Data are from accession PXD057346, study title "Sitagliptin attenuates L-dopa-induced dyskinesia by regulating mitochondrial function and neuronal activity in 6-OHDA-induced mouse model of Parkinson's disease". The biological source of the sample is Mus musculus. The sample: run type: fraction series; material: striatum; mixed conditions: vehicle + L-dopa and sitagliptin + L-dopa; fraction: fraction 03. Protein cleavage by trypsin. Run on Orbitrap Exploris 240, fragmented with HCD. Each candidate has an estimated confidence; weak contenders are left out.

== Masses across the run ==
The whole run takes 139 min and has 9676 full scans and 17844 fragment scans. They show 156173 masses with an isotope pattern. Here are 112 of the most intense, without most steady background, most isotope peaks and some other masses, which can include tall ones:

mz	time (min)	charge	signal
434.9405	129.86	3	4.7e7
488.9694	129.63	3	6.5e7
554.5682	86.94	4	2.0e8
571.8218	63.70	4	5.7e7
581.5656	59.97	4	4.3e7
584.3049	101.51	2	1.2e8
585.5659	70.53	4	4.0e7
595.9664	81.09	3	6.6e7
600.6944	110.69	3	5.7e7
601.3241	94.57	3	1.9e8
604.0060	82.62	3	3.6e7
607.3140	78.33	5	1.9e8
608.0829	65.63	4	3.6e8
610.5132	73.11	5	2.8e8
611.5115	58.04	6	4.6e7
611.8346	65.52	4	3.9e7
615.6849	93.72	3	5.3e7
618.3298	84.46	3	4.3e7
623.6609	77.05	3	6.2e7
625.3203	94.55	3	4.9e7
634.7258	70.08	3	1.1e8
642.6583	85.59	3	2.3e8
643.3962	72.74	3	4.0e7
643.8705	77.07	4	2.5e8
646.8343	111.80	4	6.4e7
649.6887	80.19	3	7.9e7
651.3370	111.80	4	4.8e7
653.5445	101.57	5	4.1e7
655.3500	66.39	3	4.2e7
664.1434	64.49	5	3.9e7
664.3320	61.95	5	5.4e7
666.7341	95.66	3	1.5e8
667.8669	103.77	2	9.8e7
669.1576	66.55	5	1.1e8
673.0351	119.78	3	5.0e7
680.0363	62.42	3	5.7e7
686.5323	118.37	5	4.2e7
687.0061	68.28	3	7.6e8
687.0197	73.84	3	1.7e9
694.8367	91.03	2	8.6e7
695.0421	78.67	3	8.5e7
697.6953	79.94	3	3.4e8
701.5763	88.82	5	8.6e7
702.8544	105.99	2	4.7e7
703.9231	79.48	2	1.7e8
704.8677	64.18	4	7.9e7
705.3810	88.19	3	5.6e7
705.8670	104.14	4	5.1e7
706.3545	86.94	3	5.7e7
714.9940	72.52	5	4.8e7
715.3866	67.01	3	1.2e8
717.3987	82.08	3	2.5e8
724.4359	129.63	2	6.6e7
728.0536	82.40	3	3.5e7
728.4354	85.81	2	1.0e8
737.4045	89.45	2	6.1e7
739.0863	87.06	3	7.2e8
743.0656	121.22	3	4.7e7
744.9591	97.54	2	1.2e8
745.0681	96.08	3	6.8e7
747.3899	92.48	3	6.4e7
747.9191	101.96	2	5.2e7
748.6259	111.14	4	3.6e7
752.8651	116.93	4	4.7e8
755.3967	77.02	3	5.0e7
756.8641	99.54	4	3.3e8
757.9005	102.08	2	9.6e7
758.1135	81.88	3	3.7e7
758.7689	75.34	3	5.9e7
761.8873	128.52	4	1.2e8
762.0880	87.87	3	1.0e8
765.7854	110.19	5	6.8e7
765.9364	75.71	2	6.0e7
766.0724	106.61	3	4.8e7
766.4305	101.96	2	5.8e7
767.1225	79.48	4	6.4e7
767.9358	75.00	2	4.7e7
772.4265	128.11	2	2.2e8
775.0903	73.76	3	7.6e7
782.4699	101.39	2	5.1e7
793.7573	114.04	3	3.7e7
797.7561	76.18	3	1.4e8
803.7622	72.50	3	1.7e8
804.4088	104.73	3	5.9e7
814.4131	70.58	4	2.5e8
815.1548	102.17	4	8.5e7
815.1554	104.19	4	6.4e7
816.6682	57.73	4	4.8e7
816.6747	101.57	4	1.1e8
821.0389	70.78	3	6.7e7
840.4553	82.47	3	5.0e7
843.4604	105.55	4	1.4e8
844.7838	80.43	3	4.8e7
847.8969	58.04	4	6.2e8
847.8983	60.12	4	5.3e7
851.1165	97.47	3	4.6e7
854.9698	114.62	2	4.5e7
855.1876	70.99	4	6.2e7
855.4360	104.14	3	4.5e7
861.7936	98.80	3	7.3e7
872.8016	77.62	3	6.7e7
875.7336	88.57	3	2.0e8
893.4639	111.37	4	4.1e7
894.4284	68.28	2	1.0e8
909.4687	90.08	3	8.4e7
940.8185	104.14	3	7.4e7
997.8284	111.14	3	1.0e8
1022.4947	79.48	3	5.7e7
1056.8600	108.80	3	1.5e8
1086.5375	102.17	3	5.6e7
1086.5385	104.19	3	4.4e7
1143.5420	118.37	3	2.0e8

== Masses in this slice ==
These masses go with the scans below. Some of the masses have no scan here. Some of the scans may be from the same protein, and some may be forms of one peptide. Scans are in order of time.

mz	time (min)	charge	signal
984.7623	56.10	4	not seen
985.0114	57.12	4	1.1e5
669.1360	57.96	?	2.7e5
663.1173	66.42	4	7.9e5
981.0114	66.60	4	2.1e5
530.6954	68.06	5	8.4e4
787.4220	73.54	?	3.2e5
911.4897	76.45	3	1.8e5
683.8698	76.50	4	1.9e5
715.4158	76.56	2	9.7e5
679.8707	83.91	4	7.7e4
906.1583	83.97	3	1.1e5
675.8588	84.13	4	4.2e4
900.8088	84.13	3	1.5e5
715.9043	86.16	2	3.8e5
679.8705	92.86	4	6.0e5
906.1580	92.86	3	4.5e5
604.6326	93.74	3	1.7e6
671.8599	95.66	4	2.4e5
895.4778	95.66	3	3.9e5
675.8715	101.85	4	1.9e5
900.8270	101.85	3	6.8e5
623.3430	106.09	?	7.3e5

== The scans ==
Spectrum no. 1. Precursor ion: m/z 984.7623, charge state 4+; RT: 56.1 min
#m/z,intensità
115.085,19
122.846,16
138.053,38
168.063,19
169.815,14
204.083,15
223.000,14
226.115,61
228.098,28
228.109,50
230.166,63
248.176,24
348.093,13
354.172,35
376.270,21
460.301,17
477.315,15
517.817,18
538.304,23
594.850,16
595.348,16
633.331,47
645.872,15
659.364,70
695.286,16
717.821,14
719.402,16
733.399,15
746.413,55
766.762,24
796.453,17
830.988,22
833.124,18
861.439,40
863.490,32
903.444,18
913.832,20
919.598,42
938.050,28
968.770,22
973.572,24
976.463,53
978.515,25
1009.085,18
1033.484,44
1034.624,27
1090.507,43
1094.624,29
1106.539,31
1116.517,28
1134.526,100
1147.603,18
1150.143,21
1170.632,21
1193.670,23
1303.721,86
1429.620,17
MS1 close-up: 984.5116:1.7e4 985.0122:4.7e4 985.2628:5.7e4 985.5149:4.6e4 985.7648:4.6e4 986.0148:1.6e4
Hits:
- (tmt)-NTSTIN(deam)NGTPQQAQSM(ox)AATIK(tmt)PGDDWK(tmt)K(tmt)	80%
- (tmt)-NTSTINN(deam)GTPQQAQSM(ox)AATIK(tmt)PGDDWK(tmt)K(tmt)	10%
Peak identities for the leading candidate:
y1: 376.270
y3: 919.598
y3²⁺: 460.301
y4: 1034.624
y4²⁺: 517.817
y7: 1303.721
y8²⁺: 830.988
y10²⁺: 938.050
y11²⁺: 973.572
y12²⁺: 1009.085
b4: 633.331
b5: 746.413
b6: 861.439
b9-NH3: 1116.517
prec-CH4SO⁴⁺: 968.770
int PQQ: 354.172
int DWK(tmt): 659.364
intact tag: 230.166

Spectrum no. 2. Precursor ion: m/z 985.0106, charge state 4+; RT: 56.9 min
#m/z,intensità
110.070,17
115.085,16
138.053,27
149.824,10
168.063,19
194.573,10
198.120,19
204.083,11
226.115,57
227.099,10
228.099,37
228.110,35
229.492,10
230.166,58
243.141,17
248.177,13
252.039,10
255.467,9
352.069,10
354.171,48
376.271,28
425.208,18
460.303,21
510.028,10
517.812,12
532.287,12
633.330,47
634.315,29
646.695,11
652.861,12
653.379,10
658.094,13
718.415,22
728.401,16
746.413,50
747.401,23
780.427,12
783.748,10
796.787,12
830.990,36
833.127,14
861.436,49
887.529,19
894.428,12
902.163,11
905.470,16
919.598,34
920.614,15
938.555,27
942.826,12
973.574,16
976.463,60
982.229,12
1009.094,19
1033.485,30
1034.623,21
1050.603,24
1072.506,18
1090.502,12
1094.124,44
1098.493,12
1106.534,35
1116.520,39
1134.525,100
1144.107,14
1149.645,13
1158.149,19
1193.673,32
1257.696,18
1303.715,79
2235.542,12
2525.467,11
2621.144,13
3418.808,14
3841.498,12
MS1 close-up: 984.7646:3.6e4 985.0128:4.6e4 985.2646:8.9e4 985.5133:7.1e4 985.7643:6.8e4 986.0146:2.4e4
Hits:
- (tmt)-NTSTIN(deam)N(deam)GTPQQAQSM(ox)AATIK(tmt)PGDDWK(tmt)K(tmt)	95%
Peak identities:
y1: 376.271
y3: 919.598
y3²⁺: 460.303
y4: 1034.623
y4²⁺: 517.812
y5: 1149.645
y7: 1303.715
y8²⁺: 830.990
y9²⁺: 887.529
y11²⁺: 973.574
y12²⁺: 1009.094
b3: 532.287
b4: 633.330
b5: 746.413
b6: 861.436
b7: 976.463
b8: 1033.485
b9: 1134.525
b5-H2O: 728.401
b9-H2O: 1116.520
a5: 718.415
a9: 1106.534
int PQQ: 354.171
int PQQA: 425.208
intact tag: 230.166

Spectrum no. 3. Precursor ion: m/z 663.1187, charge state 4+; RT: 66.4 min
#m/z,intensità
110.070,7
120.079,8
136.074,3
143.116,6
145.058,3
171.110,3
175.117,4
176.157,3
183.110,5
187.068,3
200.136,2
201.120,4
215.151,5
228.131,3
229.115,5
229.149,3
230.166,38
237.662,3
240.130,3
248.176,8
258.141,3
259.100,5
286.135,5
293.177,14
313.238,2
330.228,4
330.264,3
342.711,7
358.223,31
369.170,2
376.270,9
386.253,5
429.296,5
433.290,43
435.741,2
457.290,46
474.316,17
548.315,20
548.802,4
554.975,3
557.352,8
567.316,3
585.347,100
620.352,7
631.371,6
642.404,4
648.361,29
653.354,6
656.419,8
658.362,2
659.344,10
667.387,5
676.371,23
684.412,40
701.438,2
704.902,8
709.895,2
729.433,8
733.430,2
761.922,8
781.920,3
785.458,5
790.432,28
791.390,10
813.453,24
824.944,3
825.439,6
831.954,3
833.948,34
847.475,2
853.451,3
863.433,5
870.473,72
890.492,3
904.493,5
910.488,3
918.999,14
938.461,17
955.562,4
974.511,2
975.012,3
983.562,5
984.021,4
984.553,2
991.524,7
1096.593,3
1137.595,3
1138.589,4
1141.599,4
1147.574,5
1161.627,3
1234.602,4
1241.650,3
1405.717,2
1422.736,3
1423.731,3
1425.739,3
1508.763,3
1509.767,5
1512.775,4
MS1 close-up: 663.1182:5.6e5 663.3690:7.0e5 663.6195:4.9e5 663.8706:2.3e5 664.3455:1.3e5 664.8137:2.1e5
Hits:
- (tmt)-QVQVEGLSGNIK(tmt)FDQN(deam)GK(tmt)	99%
Peak identities:
y1: 376.270
y2: 433.290
y3: 548.315
y4: 676.371
y5: 791.390
y6: 938.461
y7²⁺: 648.361
y8²⁺: 704.902
y9²⁺: 761.922
y10²⁺: 790.432
y11²⁺: 833.948
y12²⁺: 890.492
y13²⁺: 918.999
b1: 358.223
b2: 457.290
b3: 585.347
b4: 684.412
b5: 813.453
b6: 870.473
b7: 983.562
b10: 1241.650
b17²⁺: 1137.595
y4-H2O: 658.362
y4-NH3: 659.344
y10-NH3²⁺: 781.920
y11-H2O²⁺: 824.944
y11-NH3²⁺: 825.439
y13-NH3²⁺: 910.488
y14-H2O²⁺: 974.511
y14-NH3²⁺: 975.012
b4-NH3: 667.387
b6-NH3: 853.451
a1: 330.228
a2: 429.296
a3: 557.352
a4: 656.419
a5: 785.458
a7: 955.562
int GL-CO: 143.116
int SG: 145.058
int GL: 171.110
int LS-H2O: 183.110
int EG: 187.068
int VQ-CO: 200.136
int LS: 201.120
int VQ: 228.131
int VE: 229.115
int GLS-H2O: 240.130
int GLS: 258.141
int SGN: 259.100
int VEG: 286.135
int K(tmt)FD: 620.352
int GNIK(tmt): 642.404
int IK(tmt)FD: 733.430
F immonium: 120.079
intact tag: 230.166

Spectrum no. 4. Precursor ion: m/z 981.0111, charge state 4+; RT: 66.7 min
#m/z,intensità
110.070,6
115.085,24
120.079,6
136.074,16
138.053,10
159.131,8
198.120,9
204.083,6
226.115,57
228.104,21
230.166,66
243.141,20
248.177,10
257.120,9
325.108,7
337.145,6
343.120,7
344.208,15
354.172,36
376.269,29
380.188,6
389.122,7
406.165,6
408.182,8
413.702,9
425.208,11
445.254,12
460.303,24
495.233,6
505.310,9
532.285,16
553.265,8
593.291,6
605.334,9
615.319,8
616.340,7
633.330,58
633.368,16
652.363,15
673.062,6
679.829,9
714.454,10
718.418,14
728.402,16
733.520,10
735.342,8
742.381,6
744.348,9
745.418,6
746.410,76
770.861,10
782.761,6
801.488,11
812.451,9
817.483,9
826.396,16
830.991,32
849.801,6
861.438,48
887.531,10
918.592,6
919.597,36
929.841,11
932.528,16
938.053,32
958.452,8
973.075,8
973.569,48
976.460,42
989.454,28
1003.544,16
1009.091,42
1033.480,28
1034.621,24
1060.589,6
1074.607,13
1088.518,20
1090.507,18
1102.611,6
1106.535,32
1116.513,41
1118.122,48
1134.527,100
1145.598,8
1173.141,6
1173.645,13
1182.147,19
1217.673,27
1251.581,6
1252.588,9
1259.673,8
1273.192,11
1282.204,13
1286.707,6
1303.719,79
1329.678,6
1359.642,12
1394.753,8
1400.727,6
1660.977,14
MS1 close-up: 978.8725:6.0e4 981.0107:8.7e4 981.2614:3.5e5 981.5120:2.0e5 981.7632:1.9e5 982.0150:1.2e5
Relative to scan 2, this peptide measures about 16.00 Da lighter. Recurring here: that scan's y3, y3²⁺, y4, y7, y8²⁺, y9²⁺, y11²⁺ and y12²⁺.
Hits:
- (tmt)-NTSTIN(deam)N(deam)GTPQQAQSMAATIK(tmt)PGDDWK(tmt)K(tmt)	99%
Peak identities:
y1: 376.269
y2: 733.520
y3: 919.597
y3²⁺: 460.303
y4: 1034.621
y7: 1303.719
y7²⁺: 652.363
y8: 1660.977
y8²⁺: 830.991
y9²⁺: 887.531
y10²⁺: 938.053
y11²⁺: 973.569
y12²⁺: 1009.091
y12³⁺: 673.062
y13²⁺: 1074.607
y14²⁺: 1118.122
y15²⁺: 1182.147
y16²⁺: 1217.673
y19³⁺: 929.841
b1: 344.208
b2: 445.254
b3: 532.285
b4: 633.330
b5: 746.410
b6: 861.438
b7: 976.460
b8: 1033.480
b9: 1134.527
b11: 1359.642
y15-H2O²⁺: 1173.141
y15-NH3²⁺: 1173.645
y17-NH3²⁺: 1273.192
b4-H2O: 615.319
b5-H2O: 728.402
b7-H2O: 958.452
b9-H2O: 1116.513
a4: 605.334
a5: 718.418
a9: 1106.535
int PQ-CO: 198.120
int PQ: 226.115
int QQ: 257.120
int PQQ: 354.172
int N(deam)N(deam)GT: 389.122
int PQQA: 425.208
int PQQAQ: 553.265
intact tag: 230.166

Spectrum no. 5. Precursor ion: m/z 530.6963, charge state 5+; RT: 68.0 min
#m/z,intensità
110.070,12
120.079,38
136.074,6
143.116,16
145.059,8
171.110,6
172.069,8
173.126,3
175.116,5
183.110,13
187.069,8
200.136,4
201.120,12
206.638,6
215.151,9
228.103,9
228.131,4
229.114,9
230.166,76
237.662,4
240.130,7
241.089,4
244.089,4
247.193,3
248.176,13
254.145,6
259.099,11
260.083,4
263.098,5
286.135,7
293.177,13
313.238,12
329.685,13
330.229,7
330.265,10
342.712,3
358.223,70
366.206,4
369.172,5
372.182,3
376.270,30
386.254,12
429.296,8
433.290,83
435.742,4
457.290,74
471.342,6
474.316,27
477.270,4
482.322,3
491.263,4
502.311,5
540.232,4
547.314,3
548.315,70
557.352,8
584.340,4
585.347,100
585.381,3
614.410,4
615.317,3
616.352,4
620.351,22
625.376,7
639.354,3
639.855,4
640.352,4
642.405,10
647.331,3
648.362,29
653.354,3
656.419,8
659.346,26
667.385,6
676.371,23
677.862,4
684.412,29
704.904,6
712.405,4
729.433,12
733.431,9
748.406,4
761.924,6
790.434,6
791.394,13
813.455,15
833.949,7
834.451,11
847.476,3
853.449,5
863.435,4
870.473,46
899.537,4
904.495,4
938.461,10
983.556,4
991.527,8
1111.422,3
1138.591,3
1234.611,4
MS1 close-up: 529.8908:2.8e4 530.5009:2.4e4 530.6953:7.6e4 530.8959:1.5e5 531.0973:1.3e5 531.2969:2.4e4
The same neutral mass as scan 3, in a different charge state, but 2 min later. The peaks in common include scan 3's y4, y5, y6, y7²⁺, y8²⁺, y9²⁺, y10²⁺ and y11²⁺.
Hits:
- (tmt)-QVQVEGLSGNIK(tmt)FDQN(deam)GK(tmt)	99%
Peak identities:
y1: 376.270
y2: 433.290
y3: 548.315
y4: 676.371
y5: 791.394
y6: 938.461
y7²⁺: 648.362
y8²⁺: 704.904
y9²⁺: 761.924
y10²⁺: 790.434
y11²⁺: 833.949
b1: 358.223
b2: 457.290
b3: 585.347
b4: 684.412
b5: 813.455
b6: 870.473
b7: 983.556
y4-NH3: 659.346
y7-H2O²⁺: 639.354
b4-NH3: 667.385
b6-NH3: 853.449
a1: 330.229
a2: 429.296
a3: 557.352
a4: 656.419
int GL-CO: 143.116
int SG: 145.059
int GL: 171.110
int GN: 172.069
int LS-CO: 173.126
int LS-H2O: 183.110
int EG: 187.069
int VQ-CO: 200.136
int LS: 201.120
int VQ: 228.131
int VE: 229.114
int SGN-H2O: 241.089
int DQ: 244.089
int SGN: 259.099
int FD: 263.098
int VEG: 286.135
int LSGN: 372.182
int IK(tmt): 471.342
int NIK(tmt): 585.381
int K(tmt)FD: 620.351
int GNIK(tmt): 642.405
int IK(tmt)FD: 733.431
int K(tmt)FDQ: 748.406
F immonium: 120.079
intact tag: 230.166
y7-H2O²⁺ isotope: 639.855
y7-H2O²⁺ 2nd isotope: 640.352
y11²⁺ isotope: 834.451

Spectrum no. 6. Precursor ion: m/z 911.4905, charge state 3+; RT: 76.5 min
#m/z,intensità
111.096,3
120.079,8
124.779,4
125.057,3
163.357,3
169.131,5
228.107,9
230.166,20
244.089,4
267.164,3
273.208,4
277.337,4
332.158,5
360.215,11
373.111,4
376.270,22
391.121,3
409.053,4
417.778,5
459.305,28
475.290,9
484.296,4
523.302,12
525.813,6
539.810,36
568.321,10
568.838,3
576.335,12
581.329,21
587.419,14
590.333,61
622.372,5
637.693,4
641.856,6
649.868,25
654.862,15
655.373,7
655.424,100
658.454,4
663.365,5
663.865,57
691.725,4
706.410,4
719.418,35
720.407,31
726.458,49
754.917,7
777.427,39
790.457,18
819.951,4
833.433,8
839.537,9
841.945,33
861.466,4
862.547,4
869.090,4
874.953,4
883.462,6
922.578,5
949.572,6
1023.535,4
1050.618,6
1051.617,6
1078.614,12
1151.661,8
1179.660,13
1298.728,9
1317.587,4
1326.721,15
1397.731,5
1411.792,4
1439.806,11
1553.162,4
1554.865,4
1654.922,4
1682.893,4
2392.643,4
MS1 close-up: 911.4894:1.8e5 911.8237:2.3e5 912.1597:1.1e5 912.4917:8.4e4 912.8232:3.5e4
Hits:
- (tmt)-K(tmt)AGFSETFLNEM(ox)IAPVM(ox)K(tmt)	99%
Peak identities:
y1: 376.270
y2: 523.302
y3: 622.372
y4: 719.418
y4²⁺: 360.215
y5: 790.457
b1: 587.419
b2: 658.454
b4: 862.547
b5: 949.572
b5²⁺: 475.290
b6: 1078.614
b6²⁺: 539.810
b7: 1179.660
b7²⁺: 590.333
b8: 1326.721
b8²⁺: 663.865
b9: 1439.806
b9²⁺: 720.407
b10²⁺: 777.427
b11: 1682.893
b11²⁺: 841.945
y2-CH4SO: 459.305
y4-CH4SO: 655.424
y5-CH4SO: 726.458
y6-CH4SO: 839.537
b7-H2O²⁺: 581.329
b8-H2O²⁺: 654.862
b11-NH3²⁺: 833.433
a6: 1050.618
a7: 1151.661
a8: 1298.728
int NE: 244.089
int M(ox)IA: 332.158
int NEM(ox)-H2O: 373.111
int NEM(ox): 391.121
F immonium: 120.079
intact tag: 230.166
a6 isotope: 1051.617

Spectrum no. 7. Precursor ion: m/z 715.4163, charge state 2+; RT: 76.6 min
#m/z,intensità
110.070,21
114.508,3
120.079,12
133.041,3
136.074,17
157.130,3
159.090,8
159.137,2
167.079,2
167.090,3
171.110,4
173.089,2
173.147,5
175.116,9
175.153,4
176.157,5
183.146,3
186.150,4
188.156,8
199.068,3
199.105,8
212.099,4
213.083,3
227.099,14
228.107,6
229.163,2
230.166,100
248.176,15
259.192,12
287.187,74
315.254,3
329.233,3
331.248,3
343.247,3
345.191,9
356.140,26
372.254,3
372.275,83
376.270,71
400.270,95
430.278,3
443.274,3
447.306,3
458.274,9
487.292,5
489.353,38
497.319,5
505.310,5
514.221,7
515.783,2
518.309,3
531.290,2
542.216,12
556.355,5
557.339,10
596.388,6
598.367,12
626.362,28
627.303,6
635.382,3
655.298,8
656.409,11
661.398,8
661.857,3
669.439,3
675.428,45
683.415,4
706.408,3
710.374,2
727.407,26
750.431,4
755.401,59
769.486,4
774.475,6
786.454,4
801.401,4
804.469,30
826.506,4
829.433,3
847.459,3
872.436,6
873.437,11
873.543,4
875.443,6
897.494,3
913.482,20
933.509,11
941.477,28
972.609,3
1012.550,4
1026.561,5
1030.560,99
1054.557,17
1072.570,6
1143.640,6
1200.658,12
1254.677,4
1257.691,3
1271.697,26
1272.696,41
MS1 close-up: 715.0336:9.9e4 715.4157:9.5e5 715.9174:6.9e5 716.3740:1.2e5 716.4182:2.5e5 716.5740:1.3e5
Hits:
- (tmt)-GLPEEWLK(tmt)	99%
Peak identities:
y1: 376.270
y2: 489.353
y3: 675.428
y4: 804.469
y5: 933.509
y6: 1030.560
y6²⁺: 515.783
y7: 1143.640
b1: 287.187
b2: 400.270
b3: 497.319
b4: 626.362
b5: 755.401
b6: 941.477
b7: 1054.557
y4-H2O: 786.454
y6-H2O: 1012.550
a1: 259.192
a2: 372.275
a4: 598.367
a5: 727.407
a6: 913.482
a7: 1026.561
prec-H2O²⁺: 706.408
int PE-CO: 199.105
int PE: 227.099
int PEE: 356.140
int PEEW: 542.216
int PEEWL: 655.298
W immonium: 159.090
intact tag: 230.166
Apparently also in the isolation window: (tmt)-DIVVLGVEK(tmt), charge 2, m/z 715.45; its peaks: b2 458.274, y2 505.310, b3 557.339, b4 656.409, y4 661.398, b5 769.486, y5 774.475, b6 826.506, y6 873.543, y7 972.609

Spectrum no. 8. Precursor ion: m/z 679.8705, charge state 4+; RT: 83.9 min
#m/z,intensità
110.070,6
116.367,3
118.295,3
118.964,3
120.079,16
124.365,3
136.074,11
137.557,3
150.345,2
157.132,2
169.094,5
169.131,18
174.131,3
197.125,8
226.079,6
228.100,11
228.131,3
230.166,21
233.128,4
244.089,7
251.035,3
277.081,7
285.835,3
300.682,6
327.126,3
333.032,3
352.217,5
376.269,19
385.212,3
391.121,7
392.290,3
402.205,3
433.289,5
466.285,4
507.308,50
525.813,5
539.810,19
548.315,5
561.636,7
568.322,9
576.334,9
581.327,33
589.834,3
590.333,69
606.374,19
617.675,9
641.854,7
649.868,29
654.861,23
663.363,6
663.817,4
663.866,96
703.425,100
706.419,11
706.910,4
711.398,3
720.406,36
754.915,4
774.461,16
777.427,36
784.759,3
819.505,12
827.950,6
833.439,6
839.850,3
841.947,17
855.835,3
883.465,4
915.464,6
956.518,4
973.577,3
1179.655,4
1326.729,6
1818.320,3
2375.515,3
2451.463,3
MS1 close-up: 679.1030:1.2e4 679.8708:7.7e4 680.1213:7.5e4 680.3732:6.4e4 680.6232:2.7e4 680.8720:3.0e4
Against scan 6, the neutral mass is about 16.00 Da lighter. Shared peaks include that scan's b7, b7²⁺, b8, b8²⁺, b9²⁺, b10²⁺, b11²⁺ and y1. Shifted by that mass, divided by the ion's charge: that scan's y2 to 507.308, y3 to 606.374, y4 to 703.425, y4²⁺ to 352.217, y5 to 774.461.
Hits:
- (tmt)-K(tmt)AGFSETFLNEM(ox)IAPVMK(tmt)	99%
Peak identities:
y1: 376.269
y2: 507.308
y3: 606.374
y4: 703.425
y4²⁺: 352.217
y5: 774.461
b6²⁺: 539.810
b7: 1179.655
b7²⁺: 590.333
b8: 1326.729
b8²⁺: 663.866
b9²⁺: 720.406
b10²⁺: 777.427
b11²⁺: 841.947
b12²⁺: 915.464
b5-H2O²⁺: 466.285
b7-H2O²⁺: 581.327
b8-H2O²⁺: 654.861
b9-H2O²⁺: 711.398
b11-NH3²⁺: 833.439
int AP: 169.094
int PV-CO: 169.131
int PV: 197.125
int NE-H2O: 226.079
int LN: 228.131
int NE: 244.089
int EM(ox): 277.081
int NEM(ox): 391.121
F immonium: 120.079
intact tag: 230.166

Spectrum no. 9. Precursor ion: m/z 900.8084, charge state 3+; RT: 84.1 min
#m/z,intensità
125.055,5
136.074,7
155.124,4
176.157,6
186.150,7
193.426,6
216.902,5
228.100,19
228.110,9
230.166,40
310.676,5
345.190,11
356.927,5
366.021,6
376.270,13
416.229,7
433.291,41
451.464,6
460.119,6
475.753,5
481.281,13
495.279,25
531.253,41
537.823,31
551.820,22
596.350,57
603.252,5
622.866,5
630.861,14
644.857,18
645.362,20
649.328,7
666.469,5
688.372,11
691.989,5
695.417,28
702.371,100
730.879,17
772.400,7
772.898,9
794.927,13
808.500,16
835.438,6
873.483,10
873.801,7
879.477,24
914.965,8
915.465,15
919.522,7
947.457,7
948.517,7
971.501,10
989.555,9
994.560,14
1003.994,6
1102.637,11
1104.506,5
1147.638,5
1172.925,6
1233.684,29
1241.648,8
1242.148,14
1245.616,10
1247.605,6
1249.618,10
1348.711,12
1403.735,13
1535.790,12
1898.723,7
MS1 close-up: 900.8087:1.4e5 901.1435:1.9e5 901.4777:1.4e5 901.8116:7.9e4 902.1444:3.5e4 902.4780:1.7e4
Hits:
- (tmt)-DADTK(tmt)IWN(deam)GM(ox)VGELVYGK(tmt)	90%
Peak identities:
y1: 376.270
y2: 433.291
y3: 596.350
y4: 695.417
y5: 808.500
y7: 994.560
b1: 345.190
b2: 416.229
b3: 531.253
b5: 989.555
b5²⁺: 495.279
b6: 1102.637
b6²⁺: 551.820
b7²⁺: 644.857
b8: 1403.735
b8²⁺: 702.371
b9²⁺: 730.879
y6-H2O: 919.522
y10-CH4SO: 1233.684
y11-CH4SO: 1348.711
prec-CH4SO³⁺: 879.477
int ADTK(tmt): 645.362
Y immonium: 136.074
intact tag: 230.166

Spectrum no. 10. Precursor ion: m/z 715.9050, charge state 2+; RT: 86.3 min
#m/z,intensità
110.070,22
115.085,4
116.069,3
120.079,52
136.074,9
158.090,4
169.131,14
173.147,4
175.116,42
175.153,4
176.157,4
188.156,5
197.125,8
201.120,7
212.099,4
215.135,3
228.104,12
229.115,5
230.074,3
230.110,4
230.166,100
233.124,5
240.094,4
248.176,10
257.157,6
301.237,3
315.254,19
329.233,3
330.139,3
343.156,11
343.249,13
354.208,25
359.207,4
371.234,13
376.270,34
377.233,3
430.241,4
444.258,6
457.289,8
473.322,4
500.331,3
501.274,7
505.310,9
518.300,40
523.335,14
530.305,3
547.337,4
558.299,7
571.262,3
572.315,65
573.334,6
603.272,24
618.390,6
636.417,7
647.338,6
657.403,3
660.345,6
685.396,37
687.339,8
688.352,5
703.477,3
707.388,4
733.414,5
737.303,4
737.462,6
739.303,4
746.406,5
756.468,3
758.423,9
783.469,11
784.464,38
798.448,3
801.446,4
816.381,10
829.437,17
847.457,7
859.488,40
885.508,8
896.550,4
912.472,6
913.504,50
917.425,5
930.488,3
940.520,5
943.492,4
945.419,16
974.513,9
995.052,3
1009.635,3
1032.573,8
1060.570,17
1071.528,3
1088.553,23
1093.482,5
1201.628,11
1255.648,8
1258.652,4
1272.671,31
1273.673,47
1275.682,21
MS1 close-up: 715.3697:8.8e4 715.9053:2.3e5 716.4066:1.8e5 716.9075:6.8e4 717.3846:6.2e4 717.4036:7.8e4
Hits:
- (tmt)-INDLVEFPVR	99%
Peak identities:
y1: 175.116
y3: 371.234
y4: 518.300
y5: 647.338
y6: 746.406
y7: 859.488
y8: 974.513
y9: 1088.553
b1: 343.249
b2: 457.289
b3: 572.315
b4: 685.396
b5: 784.464
b6: 913.504
b7: 1060.570
y1-NH3: 158.090
y2-NH3: 257.157
y3-NH3: 354.208
y4-NH3: 501.274
y9-NH3: 1071.528
a1: 315.254
a4: 657.403
a5: 756.468
a6: 885.508
a7: 1032.573
prec-NH3²⁺: 707.388
int PV-CO: 169.131
int PV: 197.125
int DL-CO: 201.120
int DL: 229.115
int ND: 230.074
int NDL: 343.156
F immonium: 120.079
intact tag: 230.166

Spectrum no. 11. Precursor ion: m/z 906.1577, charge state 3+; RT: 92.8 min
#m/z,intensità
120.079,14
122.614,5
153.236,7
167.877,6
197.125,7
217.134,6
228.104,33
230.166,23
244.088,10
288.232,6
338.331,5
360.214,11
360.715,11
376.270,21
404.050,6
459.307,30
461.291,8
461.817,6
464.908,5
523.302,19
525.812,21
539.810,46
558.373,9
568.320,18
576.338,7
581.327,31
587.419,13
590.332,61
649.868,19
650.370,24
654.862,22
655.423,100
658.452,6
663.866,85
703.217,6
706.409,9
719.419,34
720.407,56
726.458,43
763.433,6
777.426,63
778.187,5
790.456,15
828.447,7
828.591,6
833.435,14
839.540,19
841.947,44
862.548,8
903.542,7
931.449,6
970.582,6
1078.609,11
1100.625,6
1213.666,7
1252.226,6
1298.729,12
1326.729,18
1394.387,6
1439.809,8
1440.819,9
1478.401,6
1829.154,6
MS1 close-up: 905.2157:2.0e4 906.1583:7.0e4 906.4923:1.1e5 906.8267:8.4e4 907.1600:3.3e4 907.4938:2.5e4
Same neutral mass as scan 8, in a different charge state, but 9 min later. A modification may sit on another residue here, which would move the fragments between the two sites. The peaks in common include scan 8's b6²⁺, b7²⁺, b8, b8²⁺, b9²⁺, b10²⁺, b11²⁺ and y1.
Hits:
- (tmt)-K(tmt)AGFSETFLNEMIAPVM(ox)K(tmt)	99%
Peak identities:
y1: 376.270
y2: 523.302
y4: 719.419
y4²⁺: 360.214
y5: 790.456
y6: 903.542
b1: 587.419
b2: 658.452
b4: 862.548
b6: 1078.609
b6²⁺: 539.810
b7²⁺: 590.332
b8: 1326.729
b8²⁺: 663.866
b9: 1439.809
b9²⁺: 720.407
b10²⁺: 777.426
b11²⁺: 841.947
y2-CH4SO: 459.307
y3-CH4SO: 558.373
y4-CH4SO: 655.423
y5-CH4SO: 726.458
y6-CH4SO: 839.540
y7-CH4SO: 970.582
y9-CH4SO: 1213.666
b7-H2O²⁺: 581.327
b8-H2O²⁺: 654.862
b11-NH3²⁺: 833.435
a8: 1298.729
int PV: 197.125
int NE: 244.088
F immonium: 120.079
intact tag: 230.166
b9 isotope: 1440.819

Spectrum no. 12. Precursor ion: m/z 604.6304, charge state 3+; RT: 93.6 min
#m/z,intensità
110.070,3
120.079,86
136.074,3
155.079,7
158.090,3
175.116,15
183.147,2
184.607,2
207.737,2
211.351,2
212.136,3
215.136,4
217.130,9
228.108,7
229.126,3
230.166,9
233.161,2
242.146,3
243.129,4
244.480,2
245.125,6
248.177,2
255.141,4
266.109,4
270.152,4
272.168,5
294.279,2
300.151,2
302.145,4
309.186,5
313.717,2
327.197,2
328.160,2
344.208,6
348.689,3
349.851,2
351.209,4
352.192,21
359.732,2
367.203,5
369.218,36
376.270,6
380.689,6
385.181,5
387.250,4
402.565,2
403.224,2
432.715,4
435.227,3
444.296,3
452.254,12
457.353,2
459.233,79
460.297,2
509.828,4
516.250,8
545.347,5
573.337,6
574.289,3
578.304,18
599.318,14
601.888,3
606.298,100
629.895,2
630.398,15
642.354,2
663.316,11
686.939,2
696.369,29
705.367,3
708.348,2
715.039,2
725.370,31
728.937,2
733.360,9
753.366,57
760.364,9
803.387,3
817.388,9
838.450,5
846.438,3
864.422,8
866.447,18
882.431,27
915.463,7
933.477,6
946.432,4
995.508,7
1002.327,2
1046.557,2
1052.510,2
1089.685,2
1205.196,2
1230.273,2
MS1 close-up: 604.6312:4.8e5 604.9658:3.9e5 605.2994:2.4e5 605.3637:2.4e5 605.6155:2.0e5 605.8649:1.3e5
Hits:
- (tmt)-NDFFLEGPFM(ox)PPR	99%
Peak identities:
y1: 175.116
y2: 272.168
y3: 369.218
y4: 516.250
y5: 663.316
y6: 760.364
y6²⁺: 380.689
y7: 817.388
y8: 946.432
b1: 344.208
b2: 459.233
b3: 606.298
b4: 753.366
b5: 866.447
b7: 1052.510
y1-NH3: 158.090
y2-NH3: 255.141
y3-H2O: 351.209
y3-NH3: 352.192
y4-CH4SO: 452.254
y5-CH4SO: 599.318
y6-CH4SO: 696.369
y6-CH4SO²⁺: 348.689
y8-CH4SO: 882.431
a3: 578.304
a4: 725.370
a5: 838.450
int GP: 155.079
int LE-CO: 215.136
int PF-CO: 217.130
int LE: 243.129
int PF: 245.125
int LEG: 300.151
int GPF: 302.145
F immonium: 120.079
intact tag: 230.166

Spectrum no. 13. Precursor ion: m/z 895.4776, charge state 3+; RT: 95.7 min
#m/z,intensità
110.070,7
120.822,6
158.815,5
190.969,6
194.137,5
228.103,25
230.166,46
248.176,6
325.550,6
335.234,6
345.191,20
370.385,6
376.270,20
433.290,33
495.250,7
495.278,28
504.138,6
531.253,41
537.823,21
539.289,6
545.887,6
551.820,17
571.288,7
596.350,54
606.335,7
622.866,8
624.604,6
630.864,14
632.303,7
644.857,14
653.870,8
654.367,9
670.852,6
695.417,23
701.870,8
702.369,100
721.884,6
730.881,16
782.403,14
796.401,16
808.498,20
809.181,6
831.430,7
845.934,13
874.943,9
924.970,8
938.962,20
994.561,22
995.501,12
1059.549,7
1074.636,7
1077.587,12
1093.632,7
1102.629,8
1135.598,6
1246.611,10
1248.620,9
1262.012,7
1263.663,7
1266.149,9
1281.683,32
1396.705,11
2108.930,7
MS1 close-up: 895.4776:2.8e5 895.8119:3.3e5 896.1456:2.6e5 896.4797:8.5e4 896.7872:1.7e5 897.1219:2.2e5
Against scan 9, the neutral mass is about 15.99 Da lighter. Recurring here: that scan's b8²⁺, b9²⁺, y1, y2, y3, y4, y5 and y7.
Hits:
- (tmt)-DADTK(tmt)IWN(deam)GMVGELVYGK(tmt)	99%
Peak identities:
y1: 376.270
y2: 433.290
y3: 596.350
y4: 695.417
y5: 808.498
y7: 994.561
y8: 1093.632
y10: 1281.683
y11: 1396.705
y15²⁺: 1077.587
b1: 345.191
b3: 531.253
b4: 632.303
b5²⁺: 495.278
b6: 1102.629
b6²⁺: 551.820
b7²⁺: 644.857
b8²⁺: 702.369
b9²⁺: 730.881
b10²⁺: 796.401
b11²⁺: 845.934
b13²⁺: 938.962
b14²⁺: 995.501
a6: 1074.636
intact tag: 230.166

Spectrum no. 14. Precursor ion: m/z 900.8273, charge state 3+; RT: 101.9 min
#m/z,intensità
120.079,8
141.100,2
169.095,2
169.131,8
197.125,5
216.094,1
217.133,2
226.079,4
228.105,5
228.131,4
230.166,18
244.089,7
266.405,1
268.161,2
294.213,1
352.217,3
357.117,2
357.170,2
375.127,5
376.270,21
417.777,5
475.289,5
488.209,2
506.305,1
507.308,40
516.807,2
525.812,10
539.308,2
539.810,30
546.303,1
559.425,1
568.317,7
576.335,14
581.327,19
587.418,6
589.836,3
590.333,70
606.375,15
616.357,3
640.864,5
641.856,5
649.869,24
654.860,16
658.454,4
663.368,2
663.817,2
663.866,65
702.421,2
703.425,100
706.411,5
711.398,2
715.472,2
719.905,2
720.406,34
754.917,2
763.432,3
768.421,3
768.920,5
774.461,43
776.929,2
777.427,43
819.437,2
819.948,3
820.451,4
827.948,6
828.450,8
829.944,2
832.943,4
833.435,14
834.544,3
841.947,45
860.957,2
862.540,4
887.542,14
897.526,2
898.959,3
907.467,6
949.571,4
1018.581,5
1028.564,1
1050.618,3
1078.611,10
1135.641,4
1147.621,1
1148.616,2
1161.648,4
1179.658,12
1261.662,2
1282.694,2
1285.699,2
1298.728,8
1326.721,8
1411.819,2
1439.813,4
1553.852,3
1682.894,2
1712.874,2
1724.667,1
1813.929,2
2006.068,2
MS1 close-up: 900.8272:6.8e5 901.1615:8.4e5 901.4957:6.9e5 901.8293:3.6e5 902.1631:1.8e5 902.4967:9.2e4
Against scan 11, this peptide measures about 15.99 Da lighter. Shared peaks include scan 11's b7²⁺, b8, b8²⁺, b9, b9²⁺, b10²⁺, b11²⁺ and y1. Shifted by that mass, divided by the ion's charge: scan 11's y2 to 507.308, y4 to 703.425, y4²⁺ to 352.217, y5 to 774.461, y6 to 887.542.
Hits:
- (tmt)-K(tmt)AGFSETFLNEMIAPVMK(tmt)	99%
Peak identities:
y1: 376.270
y2: 507.308
y3: 606.375
y4: 703.425
y4²⁺: 352.217
y5: 774.461
y6: 887.542
y7: 1018.581
y8: 1147.621
y9: 1261.662
b1: 587.418
b1²⁺: 294.213
b2: 658.454
b3: 715.472
b4: 862.540
b5: 949.571
b5²⁺: 475.289
b6: 1078.611
b6²⁺: 539.810
b7: 1179.658
b7²⁺: 590.333
b8: 1326.721
b8²⁺: 663.866
b9: 1439.813
b9²⁺: 720.406
b10: 1553.852
b10²⁺: 777.427
b11: 1682.894
b11²⁺: 841.947
b12: 1813.929
b12²⁺: 907.467
b7-H2O: 1161.648
b7-H2O²⁺: 581.327
b8-H2O²⁺: 654.860
b9-H2O²⁺: 711.398
b10-H2O²⁺: 768.421
b10-NH3²⁺: 768.920
b11-H2O²⁺: 832.943
b11-NH3²⁺: 833.435
b12-NH3²⁺: 898.959
a1: 559.425
a4: 834.544
a6: 1050.618
a8: 1298.728
a9: 1411.819
int AP-CO: 141.100
int AP: 169.095
int PV-CO: 169.131
int PV: 197.125
int NE-CO: 216.094
int NE-H2O: 226.079
int LN: 228.131
int NE: 244.089
int APV: 268.161
int NEM-H2O: 357.117
int LNE: 357.170
int NEM: 375.127
int LNEM: 488.209
F immonium: 120.079
intact tag: 230.166
y8 isotope: 1148.616

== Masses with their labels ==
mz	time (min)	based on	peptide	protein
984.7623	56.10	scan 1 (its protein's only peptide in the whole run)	(tmt)-NTSTIN(deam)NGTPQQAQSM(ox)AATIK(tmt)PGDDWK(tmt)K(tmt) (uncertain)	Ddx6 (rests on one peptide)
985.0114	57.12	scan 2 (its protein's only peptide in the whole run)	(tmt)-NTSTIN(deam)N(deam)GTPQQAQSM(ox)AATIK(tmt)PGDDWK(tmt)K(tmt)	Ddx6 (rests on one peptide)
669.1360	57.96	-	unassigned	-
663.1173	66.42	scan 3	(tmt)-QVQVEGLSGNIK(tmt)FDQN(deam)GK(tmt)	Gria2
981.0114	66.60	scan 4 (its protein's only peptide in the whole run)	(tmt)-NTSTIN(deam)N(deam)GTPQQAQSMAATIK(tmt)PGDDWK(tmt)K(tmt)	Ddx6 (rests on one peptide)
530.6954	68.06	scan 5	(tmt)-QVQVEGLSGNIK(tmt)FDQN(deam)GK(tmt)	Gria2
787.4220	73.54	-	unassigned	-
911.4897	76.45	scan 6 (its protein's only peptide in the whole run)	(tmt)-K(tmt)AGFSETFLNEM(ox)IAPVM(ox)K(tmt)	Pcyox1 (rests on one peptide)
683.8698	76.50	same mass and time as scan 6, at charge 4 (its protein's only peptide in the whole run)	(tmt)-K(tmt)AGFSETFLNEM(ox)IAPVM(ox)K(tmt)	Pcyox1 (rests on one peptide)
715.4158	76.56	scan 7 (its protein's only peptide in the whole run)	(tmt)-GLPEEWLK(tmt)	Dock10 (rests on one peptide)
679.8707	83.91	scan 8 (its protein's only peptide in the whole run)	(tmt)-K(tmt)AGFSETFLNEM(ox)IAPVMK(tmt)	Pcyox1 (rests on one peptide)
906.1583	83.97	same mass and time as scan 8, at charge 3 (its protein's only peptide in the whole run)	(tmt)-K(tmt)AGFSETFLNEM(ox)IAPVMK(tmt)	Pcyox1 (rests on one peptide)
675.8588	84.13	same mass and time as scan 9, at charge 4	(tmt)-DADTK(tmt)IWN(deam)GM(ox)VGELVYGK(tmt)	Gria2 (or a close relative)
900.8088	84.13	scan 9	(tmt)-DADTK(tmt)IWN(deam)GM(ox)VGELVYGK(tmt)	Gria2 (or a close relative)
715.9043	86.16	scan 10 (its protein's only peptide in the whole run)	(tmt)-INDLVEFPVR	Usp19 (rests on one peptide)
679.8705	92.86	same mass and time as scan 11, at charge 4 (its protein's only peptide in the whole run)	(tmt)-K(tmt)AGFSETFLNEMIAPVM(ox)K(tmt)	Pcyox1 (rests on one peptide)
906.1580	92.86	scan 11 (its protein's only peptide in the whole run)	(tmt)-K(tmt)AGFSETFLNEMIAPVM(ox)K(tmt)	Pcyox1 (rests on one peptide)
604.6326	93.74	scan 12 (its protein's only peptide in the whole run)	(tmt)-NDFFLEGPFM(ox)PPR	a variant or close relative of Eif4g2 (rests on one peptide)
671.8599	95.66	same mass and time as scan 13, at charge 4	(tmt)-DADTK(tmt)IWN(deam)GMVGELVYGK(tmt)	Gria2 (or a close relative)
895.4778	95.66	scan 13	(tmt)-DADTK(tmt)IWN(deam)GMVGELVYGK(tmt)	Gria2 (or a close relative)
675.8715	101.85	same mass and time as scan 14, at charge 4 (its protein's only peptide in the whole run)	(tmt)-K(tmt)AGFSETFLNEMIAPVMK(tmt)	Pcyox1 (rests on one peptide)
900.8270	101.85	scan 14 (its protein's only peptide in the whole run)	(tmt)-K(tmt)AGFSETFLNEMIAPVMK(tmt)	Pcyox1 (rests on one peptide)
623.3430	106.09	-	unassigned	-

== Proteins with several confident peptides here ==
- Scans 3, 5, 9 and 13: 2 peptides of Glutamate receptor 2 (Gria2, P23819). These scans cover residues 350-367 and 475-492 of its 883 residues. 1 of the peptides could also come from a close relative.